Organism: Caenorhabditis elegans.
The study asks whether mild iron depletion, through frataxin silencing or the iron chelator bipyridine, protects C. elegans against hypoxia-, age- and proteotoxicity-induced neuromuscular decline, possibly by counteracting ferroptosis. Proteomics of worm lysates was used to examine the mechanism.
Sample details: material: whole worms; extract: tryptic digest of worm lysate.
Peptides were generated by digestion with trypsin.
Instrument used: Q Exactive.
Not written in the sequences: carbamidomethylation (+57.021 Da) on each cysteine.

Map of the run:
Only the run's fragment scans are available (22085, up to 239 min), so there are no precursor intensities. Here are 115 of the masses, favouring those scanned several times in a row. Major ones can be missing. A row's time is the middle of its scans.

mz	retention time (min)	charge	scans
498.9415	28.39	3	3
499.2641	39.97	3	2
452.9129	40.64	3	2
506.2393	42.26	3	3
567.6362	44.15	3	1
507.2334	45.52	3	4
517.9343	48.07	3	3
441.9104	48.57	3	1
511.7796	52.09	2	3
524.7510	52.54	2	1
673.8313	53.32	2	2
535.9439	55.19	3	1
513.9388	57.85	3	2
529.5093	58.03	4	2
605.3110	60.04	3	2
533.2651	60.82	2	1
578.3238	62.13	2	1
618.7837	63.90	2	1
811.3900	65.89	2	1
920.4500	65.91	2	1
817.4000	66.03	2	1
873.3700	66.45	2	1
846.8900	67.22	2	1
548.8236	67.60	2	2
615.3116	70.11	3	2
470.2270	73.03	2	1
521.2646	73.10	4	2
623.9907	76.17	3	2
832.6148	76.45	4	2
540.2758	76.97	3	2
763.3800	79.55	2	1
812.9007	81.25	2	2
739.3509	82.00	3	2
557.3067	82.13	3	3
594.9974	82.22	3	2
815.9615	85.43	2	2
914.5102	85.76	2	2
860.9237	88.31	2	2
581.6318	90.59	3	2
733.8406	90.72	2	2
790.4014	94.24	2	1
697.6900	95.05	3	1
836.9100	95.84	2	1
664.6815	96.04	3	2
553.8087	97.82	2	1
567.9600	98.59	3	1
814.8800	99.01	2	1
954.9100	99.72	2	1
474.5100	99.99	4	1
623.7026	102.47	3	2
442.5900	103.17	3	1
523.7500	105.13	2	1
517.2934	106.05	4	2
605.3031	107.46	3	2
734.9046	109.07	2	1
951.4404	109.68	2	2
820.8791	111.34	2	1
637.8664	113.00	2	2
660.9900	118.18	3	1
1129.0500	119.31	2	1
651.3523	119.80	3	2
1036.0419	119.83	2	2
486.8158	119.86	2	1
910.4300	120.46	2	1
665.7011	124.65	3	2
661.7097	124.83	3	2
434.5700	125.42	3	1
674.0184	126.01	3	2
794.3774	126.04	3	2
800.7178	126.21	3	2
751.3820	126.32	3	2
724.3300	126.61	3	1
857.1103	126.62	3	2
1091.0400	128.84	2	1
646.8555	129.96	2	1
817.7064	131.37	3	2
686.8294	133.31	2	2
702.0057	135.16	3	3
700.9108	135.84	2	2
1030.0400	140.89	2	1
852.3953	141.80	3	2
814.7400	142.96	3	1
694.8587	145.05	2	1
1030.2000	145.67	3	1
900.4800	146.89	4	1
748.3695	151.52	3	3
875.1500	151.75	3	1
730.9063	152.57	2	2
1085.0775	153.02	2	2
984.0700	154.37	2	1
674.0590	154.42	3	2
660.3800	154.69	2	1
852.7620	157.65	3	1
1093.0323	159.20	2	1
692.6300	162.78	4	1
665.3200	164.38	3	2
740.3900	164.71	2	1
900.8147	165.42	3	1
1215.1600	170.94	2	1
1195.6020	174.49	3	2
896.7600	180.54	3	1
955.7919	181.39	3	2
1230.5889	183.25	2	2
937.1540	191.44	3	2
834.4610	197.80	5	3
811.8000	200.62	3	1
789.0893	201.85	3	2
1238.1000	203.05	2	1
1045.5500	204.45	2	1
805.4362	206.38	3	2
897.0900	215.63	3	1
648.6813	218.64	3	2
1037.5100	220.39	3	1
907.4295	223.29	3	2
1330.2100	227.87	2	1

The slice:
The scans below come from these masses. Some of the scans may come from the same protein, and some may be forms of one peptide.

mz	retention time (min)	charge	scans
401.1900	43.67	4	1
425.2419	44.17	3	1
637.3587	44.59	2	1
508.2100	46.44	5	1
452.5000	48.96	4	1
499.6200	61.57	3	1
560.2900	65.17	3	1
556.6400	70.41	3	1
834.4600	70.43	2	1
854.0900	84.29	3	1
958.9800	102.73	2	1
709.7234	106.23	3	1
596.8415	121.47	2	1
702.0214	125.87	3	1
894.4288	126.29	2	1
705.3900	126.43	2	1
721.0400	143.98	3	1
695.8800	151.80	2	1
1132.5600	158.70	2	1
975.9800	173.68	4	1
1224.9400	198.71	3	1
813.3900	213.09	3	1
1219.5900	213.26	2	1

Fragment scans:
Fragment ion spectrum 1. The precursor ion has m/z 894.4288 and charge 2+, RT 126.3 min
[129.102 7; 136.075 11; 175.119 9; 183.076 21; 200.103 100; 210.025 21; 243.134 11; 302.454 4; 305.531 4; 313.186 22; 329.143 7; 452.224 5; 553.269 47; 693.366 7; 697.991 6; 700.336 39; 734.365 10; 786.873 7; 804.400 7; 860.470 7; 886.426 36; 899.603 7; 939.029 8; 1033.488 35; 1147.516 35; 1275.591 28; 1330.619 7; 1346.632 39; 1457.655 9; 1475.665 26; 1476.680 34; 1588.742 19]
Sequence: AQIEAQNFWFTYNR (confidence 99%)
From: Proteasome subunit alpha type-5 (pas-5, Q95008)
Labelled peaks: imm. Y (136.075), y1 (175.119), b2-17 (183.076), b2 (200.103), internal-IE (243.134), b3 (313.186), internal-EAQ (329.143), y3 (452.224), y4 (553.269), y5 (700.336), y6 (886.426), y7 (1033.488), y8 (1147.516), y9 (1275.591), y10 (1346.632), y11-18 (1457.655), y11 (1475.665), y11 isotope (1476.680), y12 (1588.742)

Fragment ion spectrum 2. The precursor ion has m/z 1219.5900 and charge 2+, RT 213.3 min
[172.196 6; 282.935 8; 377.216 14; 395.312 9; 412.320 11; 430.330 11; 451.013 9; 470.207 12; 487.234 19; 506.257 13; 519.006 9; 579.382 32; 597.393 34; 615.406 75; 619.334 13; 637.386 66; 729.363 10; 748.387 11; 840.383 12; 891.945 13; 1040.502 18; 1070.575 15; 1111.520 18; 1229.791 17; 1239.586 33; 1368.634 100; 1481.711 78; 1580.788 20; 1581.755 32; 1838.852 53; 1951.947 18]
Sequence: IGMGQIEEVIEQAEYELETTR (confidence 99%)
From: Probable NADH dehydrogenase [ubiquinone] 1 alpha subcomplex subunit 5 (ndua-5, Q18359)
Labelled peaks: y3 (377.216), b5-17 (470.207), b5 (487.234), y4 (506.257), y5 (619.334), b7 (729.363), y6 (748.387), b8-18 (840.383), y8 (1040.502), b10 (1070.575), y9 (1111.520), y10 (1239.586), y11 (1368.634), y12 (1481.711), y13 (1580.788), y15 (1838.852), y16 (1951.947)

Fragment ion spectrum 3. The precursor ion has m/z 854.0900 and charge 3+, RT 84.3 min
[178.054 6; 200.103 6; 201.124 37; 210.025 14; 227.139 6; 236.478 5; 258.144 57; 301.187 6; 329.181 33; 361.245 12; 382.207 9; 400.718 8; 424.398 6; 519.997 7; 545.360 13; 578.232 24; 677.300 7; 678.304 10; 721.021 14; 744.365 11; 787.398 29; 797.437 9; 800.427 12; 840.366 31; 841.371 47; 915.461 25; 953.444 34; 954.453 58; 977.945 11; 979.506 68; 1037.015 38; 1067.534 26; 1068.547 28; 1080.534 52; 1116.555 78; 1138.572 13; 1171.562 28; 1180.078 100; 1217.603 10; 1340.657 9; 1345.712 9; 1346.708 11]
Sequence: SIGAASDGAEQNLKEQYHDALTIK as its M+1 isotope (confidence 99%)
From: Proteasome subunit alpha type-5 (pas-5, Q95008)
Labelled peaks: internal-GAA (200.103), b2 (201.124), b3 (258.144), a4 (301.187), b4 (329.181), y3 (361.245), b5-18 (382.207), y5 (545.360), y7 (797.437), b10-18 (841.371), y15^2+ (915.461), y17^2+ (979.506), y18^2+ (1037.015), y19^2+ (1080.534), y22-17^2+ (1171.562), y22^2+ (1180.078), y10 (1217.603), y11 (1345.712), y11 isotope (1346.708)

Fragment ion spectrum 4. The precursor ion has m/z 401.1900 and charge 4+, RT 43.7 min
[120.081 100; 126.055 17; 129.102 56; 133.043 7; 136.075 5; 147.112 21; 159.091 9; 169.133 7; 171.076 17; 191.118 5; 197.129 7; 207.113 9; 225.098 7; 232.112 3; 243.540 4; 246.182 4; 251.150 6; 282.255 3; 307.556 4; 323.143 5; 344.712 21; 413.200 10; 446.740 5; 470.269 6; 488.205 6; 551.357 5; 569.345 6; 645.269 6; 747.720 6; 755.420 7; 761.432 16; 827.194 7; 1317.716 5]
Sequence: ESFCNAHWVSHVK as its M+1 isotope (confidence 95%)
From: Putative metalloproteinase inhibitor tag-225 (tag-225, Q21265)
Labelled peaks: imm. F (120.081), y1-18 (129.102), imm. C(cam) (133.043), y1 (147.112), imm. W (159.091), internal-SH (225.098), y2 (246.182), internal-NAH (323.143), y10^3+ (413.200), y7^2+ (446.740), y4 (470.269), y5 (569.345), y6 (755.420)

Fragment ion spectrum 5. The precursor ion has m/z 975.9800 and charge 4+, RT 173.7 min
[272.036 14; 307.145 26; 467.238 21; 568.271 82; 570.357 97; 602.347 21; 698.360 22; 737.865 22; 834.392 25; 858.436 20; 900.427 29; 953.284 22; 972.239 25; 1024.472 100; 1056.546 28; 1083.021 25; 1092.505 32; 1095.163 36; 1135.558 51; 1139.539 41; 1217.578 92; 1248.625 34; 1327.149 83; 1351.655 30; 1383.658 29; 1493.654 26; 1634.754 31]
Sequence: ASMSRPFGVAMLFAGVDQEGAKLFHLDPSGTFIDCK as its M+1 isotope (confidence 90%)
From: Proteasome subunit alpha type-5 (pas-5, Q95008)
Labelled peaks: y2 (307.145), b9^2+ (467.238), b11^2+ (568.271), b13^2+ (698.360), b8 (834.392), y9 (1024.472), b11 (1135.558), y20^2+ (1139.539), y22^2+ (1217.578), b12 (1248.625)

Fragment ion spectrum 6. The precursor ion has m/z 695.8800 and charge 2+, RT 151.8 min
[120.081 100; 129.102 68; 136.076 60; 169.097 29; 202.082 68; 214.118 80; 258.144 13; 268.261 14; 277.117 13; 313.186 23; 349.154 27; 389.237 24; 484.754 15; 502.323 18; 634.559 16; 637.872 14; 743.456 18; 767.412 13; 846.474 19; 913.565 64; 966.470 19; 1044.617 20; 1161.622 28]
Sequence: SNFEGLIQILEK (confidence 99%)
From: RNA helicase (CELE_Y54G11A.3, Q9XVZ6)
Labelled peaks: imm. F (120.081), y1-18 (129.102), b2 (202.082), y2-18 (258.144), internal-FE (277.117), b3 (349.154), y3 (389.237), y4 (502.323), y6 (743.456), y8 (913.565)

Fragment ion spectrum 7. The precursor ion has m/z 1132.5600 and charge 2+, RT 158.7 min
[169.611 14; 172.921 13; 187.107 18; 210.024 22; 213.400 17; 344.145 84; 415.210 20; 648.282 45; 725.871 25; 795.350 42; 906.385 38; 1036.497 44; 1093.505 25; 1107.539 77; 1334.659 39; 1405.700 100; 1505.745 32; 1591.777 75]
Sequence: VEDVTQSVANLALQFGDDDVK as its M+1 isotope (confidence 90%)
From: Proteasome subunit alpha type-5 (pas-5, Q95008)
Labelled peaks: internal-SV (187.107), b3 (344.145), y6 (648.282), y7 (795.350), y8-17 (906.385), y9 (1036.497), y10 (1107.539), y12 (1334.659), y13 (1405.700), y15 (1591.777)

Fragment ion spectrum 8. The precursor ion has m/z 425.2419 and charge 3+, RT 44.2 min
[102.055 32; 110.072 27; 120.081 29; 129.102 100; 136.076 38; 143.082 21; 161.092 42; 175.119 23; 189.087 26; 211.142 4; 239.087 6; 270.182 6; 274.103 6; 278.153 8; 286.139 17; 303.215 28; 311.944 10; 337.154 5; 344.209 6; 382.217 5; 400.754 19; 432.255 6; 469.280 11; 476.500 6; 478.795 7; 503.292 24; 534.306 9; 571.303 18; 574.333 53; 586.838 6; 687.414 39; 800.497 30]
Sequence: TSEGVLLAAEKR (confidence 99%)
From: Proteasome subunit alpha type-5 (pas-5, Q95008)
Labelled peaks: imm. E (102.055), internal-AA (143.082), a2 (161.092), y1 (175.119), b2 (189.087), internal-GVL (270.182), internal-SEG (274.103), internal-EGV (286.139), y2 (303.215), y6^2+ (344.209), y7^2+ (400.754), y3 (432.255), y9^2+ (478.795), y4 (503.292), y10-18^2+ (534.306), y5 (574.333), y11^2+ (586.838), y6 (687.414), y7 (800.497)

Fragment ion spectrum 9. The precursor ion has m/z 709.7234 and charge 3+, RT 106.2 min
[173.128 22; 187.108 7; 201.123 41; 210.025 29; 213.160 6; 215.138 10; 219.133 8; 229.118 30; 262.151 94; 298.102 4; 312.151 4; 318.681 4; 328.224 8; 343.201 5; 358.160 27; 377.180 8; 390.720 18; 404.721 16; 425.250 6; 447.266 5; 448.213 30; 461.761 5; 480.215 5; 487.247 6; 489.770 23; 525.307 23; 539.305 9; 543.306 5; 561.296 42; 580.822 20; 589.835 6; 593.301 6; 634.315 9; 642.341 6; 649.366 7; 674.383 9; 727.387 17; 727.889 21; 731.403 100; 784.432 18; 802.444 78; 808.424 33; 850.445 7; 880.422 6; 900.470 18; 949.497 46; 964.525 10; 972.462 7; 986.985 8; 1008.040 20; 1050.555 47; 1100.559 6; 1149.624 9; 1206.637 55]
Sequence: ISKVDQHIGVTFAGLIADSR (confidence 99%)
From: Proteasome subunit alpha type-5 (pas-5, Q95008)
Labelled peaks: a2 (173.128), b2 (201.123), y2 (262.151), y3 (377.180), b7^2+ (404.721), y4 (448.213), internal-VDQH (480.215), b9^2+ (489.770), b5-18 (525.307), b10^2+ (539.305), b5 (543.306), y5 (561.296), b11-18^2+ (580.822), b11^2+ (589.835), y6 (674.383), b14^2+ (727.387), b14^2+ isotope (727.889), y7 (731.403), y8-18 (784.432), y8 (802.444), b7 (808.424), y16^2+ (850.445), y9 (949.497), y10 (1050.555), y11 (1149.624), y12 (1206.637)

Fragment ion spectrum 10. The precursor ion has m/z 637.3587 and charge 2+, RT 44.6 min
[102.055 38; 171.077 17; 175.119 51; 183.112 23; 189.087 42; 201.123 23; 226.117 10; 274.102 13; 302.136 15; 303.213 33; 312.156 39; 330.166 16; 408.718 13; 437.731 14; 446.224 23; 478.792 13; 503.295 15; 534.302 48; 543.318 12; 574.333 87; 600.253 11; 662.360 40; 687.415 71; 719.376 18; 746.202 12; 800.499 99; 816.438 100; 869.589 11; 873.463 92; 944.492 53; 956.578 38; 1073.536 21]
The same neutral mass as scan 8, at another charge and at about the same time. Recurring here: scan 8's b2, y1, y2, y4, y5, y6, y7 and y9^2+.
Sequence: TSEGVLLAAEKR (confidence 99%)
From: Proteasome subunit alpha type-5 (pas-5, Q95008)
Labelled peaks: imm. E (102.055), b2-18 (171.077), y1 (175.119), b2 (189.087), internal-SEG (274.102), y2 (303.213), y9^2+ (478.792), y4 (503.295), y10^2+ (543.318), y5 (574.333), y6 (687.415), y7 (800.499), y9 (956.578)
Probably mixed in: VTEAGPGGAPVYR/2 at m/z 637.33, with b2 (201.123), b3 (330.166), y4 (534.302), y6 (662.360), y8 (816.438), y9 (873.463), y10 (944.492), y11 (1073.536)

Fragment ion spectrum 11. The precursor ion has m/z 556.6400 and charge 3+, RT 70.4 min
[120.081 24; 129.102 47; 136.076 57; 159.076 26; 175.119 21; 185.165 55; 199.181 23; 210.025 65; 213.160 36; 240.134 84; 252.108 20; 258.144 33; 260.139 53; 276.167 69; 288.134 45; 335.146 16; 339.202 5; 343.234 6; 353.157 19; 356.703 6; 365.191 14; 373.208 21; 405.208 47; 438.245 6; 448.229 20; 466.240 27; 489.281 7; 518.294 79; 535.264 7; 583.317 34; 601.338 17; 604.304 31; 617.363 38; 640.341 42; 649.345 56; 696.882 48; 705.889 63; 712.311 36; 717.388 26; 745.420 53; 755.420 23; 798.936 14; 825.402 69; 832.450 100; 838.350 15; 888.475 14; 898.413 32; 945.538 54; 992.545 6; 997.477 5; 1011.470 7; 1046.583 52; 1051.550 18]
Sequence: ASVIGGHTLSGAVIETR (confidence 99%)
From: Electron transfer flavoprotein-ubiquinone oxidoreductase, mitochondrial (let-721, Q11190)
Labelled peaks: b2 (159.076), y1 (175.119), internal-VI-28 (185.165), internal-VI (213.160), b3-18 (240.134), internal-GGH (252.108), b3 (258.144), y2 (276.167), internal-GGHT (353.157), internal-IGGH (365.191), y7^2+ (373.208), y3 (405.208), y4 (518.294), y11-18^2+ (583.317), y5 (617.363), y13-18^2+ (640.341), y13^2+ (649.345), b15^2+ (696.882), y14^2+ (705.889), y7 (745.420), y15^2+ (755.420), y16^2+ (798.936), y8 (832.450), y9 (945.538), y10 (1046.583), b12 (1051.550)

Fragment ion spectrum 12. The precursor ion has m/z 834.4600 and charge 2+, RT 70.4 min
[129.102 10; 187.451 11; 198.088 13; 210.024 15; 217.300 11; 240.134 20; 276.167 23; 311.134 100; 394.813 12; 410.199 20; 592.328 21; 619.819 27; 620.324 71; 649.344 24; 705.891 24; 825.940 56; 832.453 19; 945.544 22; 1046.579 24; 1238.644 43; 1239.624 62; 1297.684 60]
Same neutral mass as scan 11, in a different charge state and at about the same time. Shared peaks include that scan's y2, y8, y9, y10, y13^2+ and y14^2+.
Sequence: ASVIGGHTLSGAVIETR (confidence 90%)
From: Electron transfer flavoprotein-ubiquinone oxidoreductase, mitochondrial (let-721, Q11190)
Labelled peaks: b3-18 (240.134), y2 (276.167), y11^2+ (592.328), y13^2+ (649.344), y14^2+ (705.891), precursor-17^2+ (825.940), y8 (832.453), y9 (945.544), y10 (1046.579), y13 (1297.684)

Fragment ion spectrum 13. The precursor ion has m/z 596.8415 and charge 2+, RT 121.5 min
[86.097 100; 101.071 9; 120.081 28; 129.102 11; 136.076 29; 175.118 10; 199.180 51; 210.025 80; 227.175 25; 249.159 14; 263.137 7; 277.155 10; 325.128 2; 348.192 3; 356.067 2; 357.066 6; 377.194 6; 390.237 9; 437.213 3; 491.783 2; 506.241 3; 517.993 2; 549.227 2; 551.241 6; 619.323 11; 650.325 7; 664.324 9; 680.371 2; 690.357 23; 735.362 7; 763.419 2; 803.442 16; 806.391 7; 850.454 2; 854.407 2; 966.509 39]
Sequence: IIYLAIEMAR (confidence 99%)
From: Polysaccharide biosynthesis domain-containing protein (CELE_Y54E5A.5, Q9XWK2)
Labelled peaks: imm. L/I (86.097), imm. Y (136.076), y1 (175.118), a2 (199.180), b2 (227.175), internal-IY-28 (249.159), internal-IY (277.155), internal-YLA (348.192), y3 (377.194), b3 (390.237), y4 (506.241), y5 (619.323), y6 (690.357), y7 (803.442), y8 (966.509)

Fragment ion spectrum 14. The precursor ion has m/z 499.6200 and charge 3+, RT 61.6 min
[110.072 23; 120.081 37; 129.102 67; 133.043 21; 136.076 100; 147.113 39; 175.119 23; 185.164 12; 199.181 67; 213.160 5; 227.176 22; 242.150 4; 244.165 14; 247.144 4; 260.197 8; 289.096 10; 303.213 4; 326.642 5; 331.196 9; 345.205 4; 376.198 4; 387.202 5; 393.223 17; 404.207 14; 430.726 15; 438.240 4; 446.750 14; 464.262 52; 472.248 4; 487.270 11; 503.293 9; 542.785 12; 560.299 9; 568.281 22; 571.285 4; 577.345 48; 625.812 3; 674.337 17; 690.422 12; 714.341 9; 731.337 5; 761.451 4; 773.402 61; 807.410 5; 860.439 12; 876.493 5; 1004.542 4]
Sequence: LNKHQDAILAAFR (confidence 90%)
From: Polysaccharide biosynthesis domain-containing protein (CELE_Y54E5A.5, Q9XWK2)
Labelled peaks: imm. H (110.072), imm. F (120.081), y1 (175.119), b4^2+ (247.144), y3-17 (376.198), y3 (393.223), b7^2+ (404.207), y4 (464.262), y5 (577.345), y6 (690.422), b7 (807.410), y8 (876.493), y9 (1004.542)

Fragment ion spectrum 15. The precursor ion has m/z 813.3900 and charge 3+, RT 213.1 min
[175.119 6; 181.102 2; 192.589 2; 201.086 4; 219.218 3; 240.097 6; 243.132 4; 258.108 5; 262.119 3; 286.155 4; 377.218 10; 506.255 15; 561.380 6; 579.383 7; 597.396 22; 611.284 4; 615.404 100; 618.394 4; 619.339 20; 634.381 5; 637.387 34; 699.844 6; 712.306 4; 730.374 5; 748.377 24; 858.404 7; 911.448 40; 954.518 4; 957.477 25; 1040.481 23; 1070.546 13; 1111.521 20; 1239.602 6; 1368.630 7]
Same neutral mass as scan 2, in a different charge state and at about the same time. The peaks in common include that scan's y3, y4, y5, y6, y8, y9, y10 and y11.
Sequence: IGMGQIEEVIEQAEYELETTR (confidence 90%)
From: Probable NADH dehydrogenase [ubiquinone] 1 alpha subcomplex subunit 5 (ndua-5, Q18359)
Labelled peaks: y1 (175.119), internal-AE (201.086), internal-EQ-18 (240.097), internal-IE (243.132), internal-EQ (258.108), y3 (377.218), y4 (506.255), y10-18^2+ (611.284), y5 (619.339), y6-18 (730.374), y6 (748.377), b8 (858.404), y7 (911.448), b9 (957.477), y8 (1040.481), b10 (1070.546), y9 (1111.521), y10 (1239.602), y11 (1368.630)

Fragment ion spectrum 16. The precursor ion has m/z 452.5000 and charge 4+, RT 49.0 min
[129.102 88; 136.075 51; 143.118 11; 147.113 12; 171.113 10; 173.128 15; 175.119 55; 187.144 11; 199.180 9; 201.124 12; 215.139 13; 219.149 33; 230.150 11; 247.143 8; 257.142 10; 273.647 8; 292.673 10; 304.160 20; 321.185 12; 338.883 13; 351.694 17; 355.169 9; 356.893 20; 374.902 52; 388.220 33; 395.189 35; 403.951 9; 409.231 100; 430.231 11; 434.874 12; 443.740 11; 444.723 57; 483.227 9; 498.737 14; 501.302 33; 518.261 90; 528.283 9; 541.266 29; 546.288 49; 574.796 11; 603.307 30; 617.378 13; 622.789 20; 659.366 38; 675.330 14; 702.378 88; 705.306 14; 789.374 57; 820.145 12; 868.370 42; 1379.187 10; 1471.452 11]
Sequence: KTTGITGLFVNEHPHR (confidence 90%)
From: Probable NADH dehydrogenase [ubiquinone] 1 alpha subcomplex subunit 5 (ndua-5, Q18359)
Labelled peaks: internal-GI-28 (143.118), internal-GI (171.113), y1 (175.119), internal-IT-28 (187.144), internal-IT (215.139), internal-FV-28 (219.149), b2 (230.150), internal-FV (247.143), y4^2+ (273.647), b6-18^2+ (292.673), b7-18^2+ (321.185), b4 (388.220), y6^2+ (395.189), y3 (409.231), y7^2+ (444.723), b5 (501.302), y8^2+ (518.261), y4 (546.288), y9^2+ (574.796), y10^2+ (603.307), b7 (659.366), y5 (675.330), y6 (789.374)

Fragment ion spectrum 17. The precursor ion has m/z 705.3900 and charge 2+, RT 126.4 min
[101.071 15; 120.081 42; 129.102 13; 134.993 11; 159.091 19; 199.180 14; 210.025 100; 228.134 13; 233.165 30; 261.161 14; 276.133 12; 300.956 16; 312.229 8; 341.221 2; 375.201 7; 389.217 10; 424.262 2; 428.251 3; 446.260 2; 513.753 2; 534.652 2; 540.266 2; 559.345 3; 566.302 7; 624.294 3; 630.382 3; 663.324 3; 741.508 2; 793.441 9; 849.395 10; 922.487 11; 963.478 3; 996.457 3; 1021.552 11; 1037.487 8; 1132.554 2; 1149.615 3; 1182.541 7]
Sequence: LFQVEYAIEAVK (confidence 99%)
From: Proteasome subunit alpha type-5 (pas-5, Q95008)
Labelled peaks: imm. Q (101.071), imm. F (120.081), y1-18 (129.102), a2 (233.165), b2 (261.161), internal-FQV (375.201), b3 (389.217), y4-18 (428.251), y4 (446.260), y5 (559.345), y10-18^2+ (566.302), y6 (630.382), y7 (793.441), y8 (922.487), y9 (1021.552), y10 (1149.615)

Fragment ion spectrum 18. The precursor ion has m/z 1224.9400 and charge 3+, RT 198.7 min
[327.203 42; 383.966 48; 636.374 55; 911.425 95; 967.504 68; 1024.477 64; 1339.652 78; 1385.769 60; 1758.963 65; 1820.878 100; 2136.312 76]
Sequence: VVQWLGEQAEAAGVEVWPEIAASEVLYNEDGSVK (confidence 60%)
From: Electron transfer flavoprotein-ubiquinone oxidoreductase, mitochondrial (let-721, Q11190), if the peptide is right
Labelled peaks: b3 (327.203), y8 (911.425), y9 (1024.477), b13 (1339.652), y17 (1820.878)

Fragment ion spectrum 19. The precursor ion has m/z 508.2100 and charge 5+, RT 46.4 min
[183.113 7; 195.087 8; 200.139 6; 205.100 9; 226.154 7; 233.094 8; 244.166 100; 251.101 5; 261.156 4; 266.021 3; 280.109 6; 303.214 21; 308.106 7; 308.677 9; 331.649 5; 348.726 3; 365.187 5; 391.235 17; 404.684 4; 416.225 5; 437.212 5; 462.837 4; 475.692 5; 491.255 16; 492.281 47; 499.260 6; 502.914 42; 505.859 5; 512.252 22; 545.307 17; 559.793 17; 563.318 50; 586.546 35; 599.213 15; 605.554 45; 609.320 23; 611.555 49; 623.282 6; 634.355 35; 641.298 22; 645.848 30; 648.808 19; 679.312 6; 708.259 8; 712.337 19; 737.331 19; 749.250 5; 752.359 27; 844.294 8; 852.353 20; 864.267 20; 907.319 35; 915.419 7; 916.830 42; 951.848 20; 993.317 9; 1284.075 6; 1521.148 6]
Sequence: none found

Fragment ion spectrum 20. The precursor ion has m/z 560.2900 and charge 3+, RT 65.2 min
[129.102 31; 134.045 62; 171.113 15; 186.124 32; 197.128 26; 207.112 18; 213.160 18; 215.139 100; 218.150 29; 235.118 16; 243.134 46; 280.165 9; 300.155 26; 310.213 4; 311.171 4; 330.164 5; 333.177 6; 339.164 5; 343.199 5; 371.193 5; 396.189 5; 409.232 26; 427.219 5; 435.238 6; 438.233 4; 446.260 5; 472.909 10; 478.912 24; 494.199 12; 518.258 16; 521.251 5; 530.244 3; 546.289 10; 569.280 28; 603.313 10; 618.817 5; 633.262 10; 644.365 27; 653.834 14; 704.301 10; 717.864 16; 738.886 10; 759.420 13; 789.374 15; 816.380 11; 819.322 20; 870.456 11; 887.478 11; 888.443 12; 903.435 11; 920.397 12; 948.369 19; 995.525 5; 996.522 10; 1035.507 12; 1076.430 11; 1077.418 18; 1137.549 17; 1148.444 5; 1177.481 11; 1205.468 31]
Compared with scan 16, this peptide measures about 128.12 Da lighter. Shared peaks include scan 16's y3, y4, y6, y8^2+ and y10^2+.
Sequence: TTGITGLFVNEHPHR (confidence 90%)
From: Probable NADH dehydrogenase [ubiquinone] 1 alpha subcomplex subunit 5 (ndua-5, Q18359)
Labelled peaks: y3 (409.232), y8^2+ (518.258), y4 (546.289), y10^2+ (603.313), b7 (644.365), y11^2+ (653.834), y13^2+ (738.886), y6 (789.374), y7 (888.443), y8 (1035.507)

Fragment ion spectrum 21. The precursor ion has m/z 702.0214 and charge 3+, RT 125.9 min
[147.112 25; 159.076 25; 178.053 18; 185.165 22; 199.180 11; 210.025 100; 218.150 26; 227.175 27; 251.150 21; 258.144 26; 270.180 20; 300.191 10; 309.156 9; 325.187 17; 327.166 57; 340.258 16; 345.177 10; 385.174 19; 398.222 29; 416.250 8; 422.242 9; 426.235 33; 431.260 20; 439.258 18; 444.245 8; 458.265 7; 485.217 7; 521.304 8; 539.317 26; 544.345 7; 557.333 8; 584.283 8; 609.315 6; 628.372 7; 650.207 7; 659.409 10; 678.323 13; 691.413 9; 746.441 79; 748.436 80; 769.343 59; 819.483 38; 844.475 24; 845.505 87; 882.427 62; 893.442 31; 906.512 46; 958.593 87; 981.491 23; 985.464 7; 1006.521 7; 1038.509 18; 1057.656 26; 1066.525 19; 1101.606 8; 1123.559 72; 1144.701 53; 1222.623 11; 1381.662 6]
Sequence: LHFPGGCLVGCSAGFLNVAK (confidence 99%)
From: Electron transfer flavoprotein-ubiquinone oxidoreductase, mitochondrial (let-721, Q11190)
Labelled peaks: y1 (147.112), y2 (218.150), b2 (251.150), internal-LVG (270.180), y3-17 (300.191), b7^2+ (385.174), b3 (398.222), y4 (431.260), internal-PGGCL (485.217), y5 (544.345), internal-PGGCLV (584.283), b6 (609.315), y6 (691.413), y7 (748.436), b7 (769.343), b8 (882.427), y9 (906.512), b9 (981.491), b10 (1038.509), y10 (1066.525), y11 (1123.559), y12 (1222.623)
Probably mixed in: TGVSVLVSTLNIAK/2 at m/z 701.42, with b2 (159.076), b3 (258.144), b4 (345.177), b5 (444.245), b6 (557.333), y6 (659.409), y7 (746.441), b9 (844.475), y8 (845.505), y9 (958.593), y10 (1057.656)

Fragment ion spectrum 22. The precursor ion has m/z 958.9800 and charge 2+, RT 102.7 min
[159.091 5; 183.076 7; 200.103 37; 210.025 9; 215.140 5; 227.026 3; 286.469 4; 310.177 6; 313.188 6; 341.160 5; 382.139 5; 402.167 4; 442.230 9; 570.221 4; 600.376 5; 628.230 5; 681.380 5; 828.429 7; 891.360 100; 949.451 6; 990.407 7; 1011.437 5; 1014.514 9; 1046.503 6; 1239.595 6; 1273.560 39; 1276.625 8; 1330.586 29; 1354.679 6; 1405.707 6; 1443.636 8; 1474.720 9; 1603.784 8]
Sequence: AQIEAQNFWFTYNRK as its M+1 isotope (confidence 90%)
From: Proteasome subunit alpha type-5 (pas-5, Q95008)
Labelled peaks: imm. W (159.091), b2-17 (183.076), b2 (200.103), b3 (313.188), b4 (442.230), y6 (828.429), y7 (1014.514), y11 (1474.720)

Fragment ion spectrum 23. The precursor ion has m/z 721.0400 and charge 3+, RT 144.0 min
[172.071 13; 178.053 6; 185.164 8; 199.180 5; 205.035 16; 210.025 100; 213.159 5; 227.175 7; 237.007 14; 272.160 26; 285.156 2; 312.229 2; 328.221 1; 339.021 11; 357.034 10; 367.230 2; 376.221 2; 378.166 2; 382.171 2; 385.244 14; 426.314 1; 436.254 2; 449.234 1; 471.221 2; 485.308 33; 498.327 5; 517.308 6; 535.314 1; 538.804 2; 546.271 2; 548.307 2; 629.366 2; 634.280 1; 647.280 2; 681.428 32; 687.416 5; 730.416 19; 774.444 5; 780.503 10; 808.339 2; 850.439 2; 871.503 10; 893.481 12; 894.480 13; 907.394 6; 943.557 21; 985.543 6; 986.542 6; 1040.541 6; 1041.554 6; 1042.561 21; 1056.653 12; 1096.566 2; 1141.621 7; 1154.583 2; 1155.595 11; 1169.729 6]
Sequence: ESDVYDVVIVGGGPSGLSAAIR (confidence 90%)
From: Electron transfer flavoprotein-ubiquinone oxidoreductase, mitochondrial (let-721, Q11190)
Labelled peaks: y9^2+ (436.254), y5 (517.308), y7 (687.416), y8 (774.444), b7 (808.339), y9 (871.503), b8 (907.394), y11 (985.543), y11 isotope (986.542), y12 (1042.561), y13 (1141.621)
Probably mixed in: SAIIIYVPVPQLK/2 at m/z 720.94, with b3 (272.160), b4 (385.244), y4 (485.308), b5 (498.327), y6 (681.428), y8 (943.557), y10 (1169.729)

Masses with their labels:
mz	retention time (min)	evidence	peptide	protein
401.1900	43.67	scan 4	ESFCNAHWVSHVK as its M+1 isotope	tag-225
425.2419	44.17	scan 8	TSEGVLLAAEKR	pas-5
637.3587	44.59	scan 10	TSEGVLLAAEKR	pas-5
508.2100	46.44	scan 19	unknown	-
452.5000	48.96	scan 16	KTTGITGLFVNEHPHR	ndua-5
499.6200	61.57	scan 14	LNKHQDAILAAFR	Polysaccharide biosynthesis domain-containing protein (Q9XWK2)
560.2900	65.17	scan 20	TTGITGLFVNEHPHR	ndua-5
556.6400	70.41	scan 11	ASVIGGHTLSGAVIETR	let-721
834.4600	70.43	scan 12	ASVIGGHTLSGAVIETR	let-721
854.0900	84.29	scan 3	SIGAASDGAEQNLKEQYHDALTIK as its M+1 isotope	pas-5
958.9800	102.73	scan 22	AQIEAQNFWFTYNRK as its M+1 isotope	pas-5
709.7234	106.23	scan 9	ISKVDQHIGVTFAGLIADSR	pas-5
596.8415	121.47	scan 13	IIYLAIEMAR	Polysaccharide biosynthesis domain-containing protein (Q9XWK2)
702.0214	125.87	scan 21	LHFPGGCLVGCSAGFLNVAK	let-721
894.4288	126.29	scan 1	AQIEAQNFWFTYNR	pas-5
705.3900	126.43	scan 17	LFQVEYAIEAVK	pas-5
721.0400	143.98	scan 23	ESDVYDVVIVGGGPSGLSAAIR	let-721
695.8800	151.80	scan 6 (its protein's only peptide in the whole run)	SNFEGLIQILEK	RNA helicase (Q9XVZ6) (rests on one peptide)
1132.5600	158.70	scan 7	VEDVTQSVANLALQFGDDDVK as its M+1 isotope	pas-5
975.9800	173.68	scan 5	ASMSRPFGVAMLFAGVDQEGAKLFHLDPSGTFIDCK as its M+1 isotope	pas-5
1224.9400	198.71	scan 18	VVQWLGEQAEAAGVEVWPEIAASEVLYNEDGSVK (uncertain)	let-721, if the peptide is right
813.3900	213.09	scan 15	IGMGQIEEVIEQAEYELETTR	ndua-5
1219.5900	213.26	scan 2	IGMGQIEEVIEQAEYELETTR	ndua-5

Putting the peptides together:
- Scans 1, 3, 5, 7, 8, 9, 10, 17 and 22: 8 peptides of Proteasome subunit alpha type-5 (pas-5, Q95008). These scans cover residues 21-32, 42-53, 67-86, 92-106, 109-165 and 168-191 of its 248 residues.
- Scans 2, 15, 16 and 20: 3 peptides of Probable NADH dehydrogenase [ubiquinone] 1 alpha subcomplex subunit 5 (ndua-5, Q18359). These scans cover residues 41-56 and 106-126 of its 150 residues.
- Scans 11, 12, 21 and 23: 3 peptides of Electron transfer flavoprotein-ubiquinone oxidoreductase, mitochondrial (let-721, Q11190). These scans cover residues 47-68, 88-104 and 358-377 of its 597 residues. Scan 18 may belong here too.
- Scans 13 and 14: 2 peptides of Polysaccharide biosynthesis domain-containing protein (CELE_Y54E5A.5, Q9XWK2). These scans cover residues 45-57 and 121-130 of its 153 residues.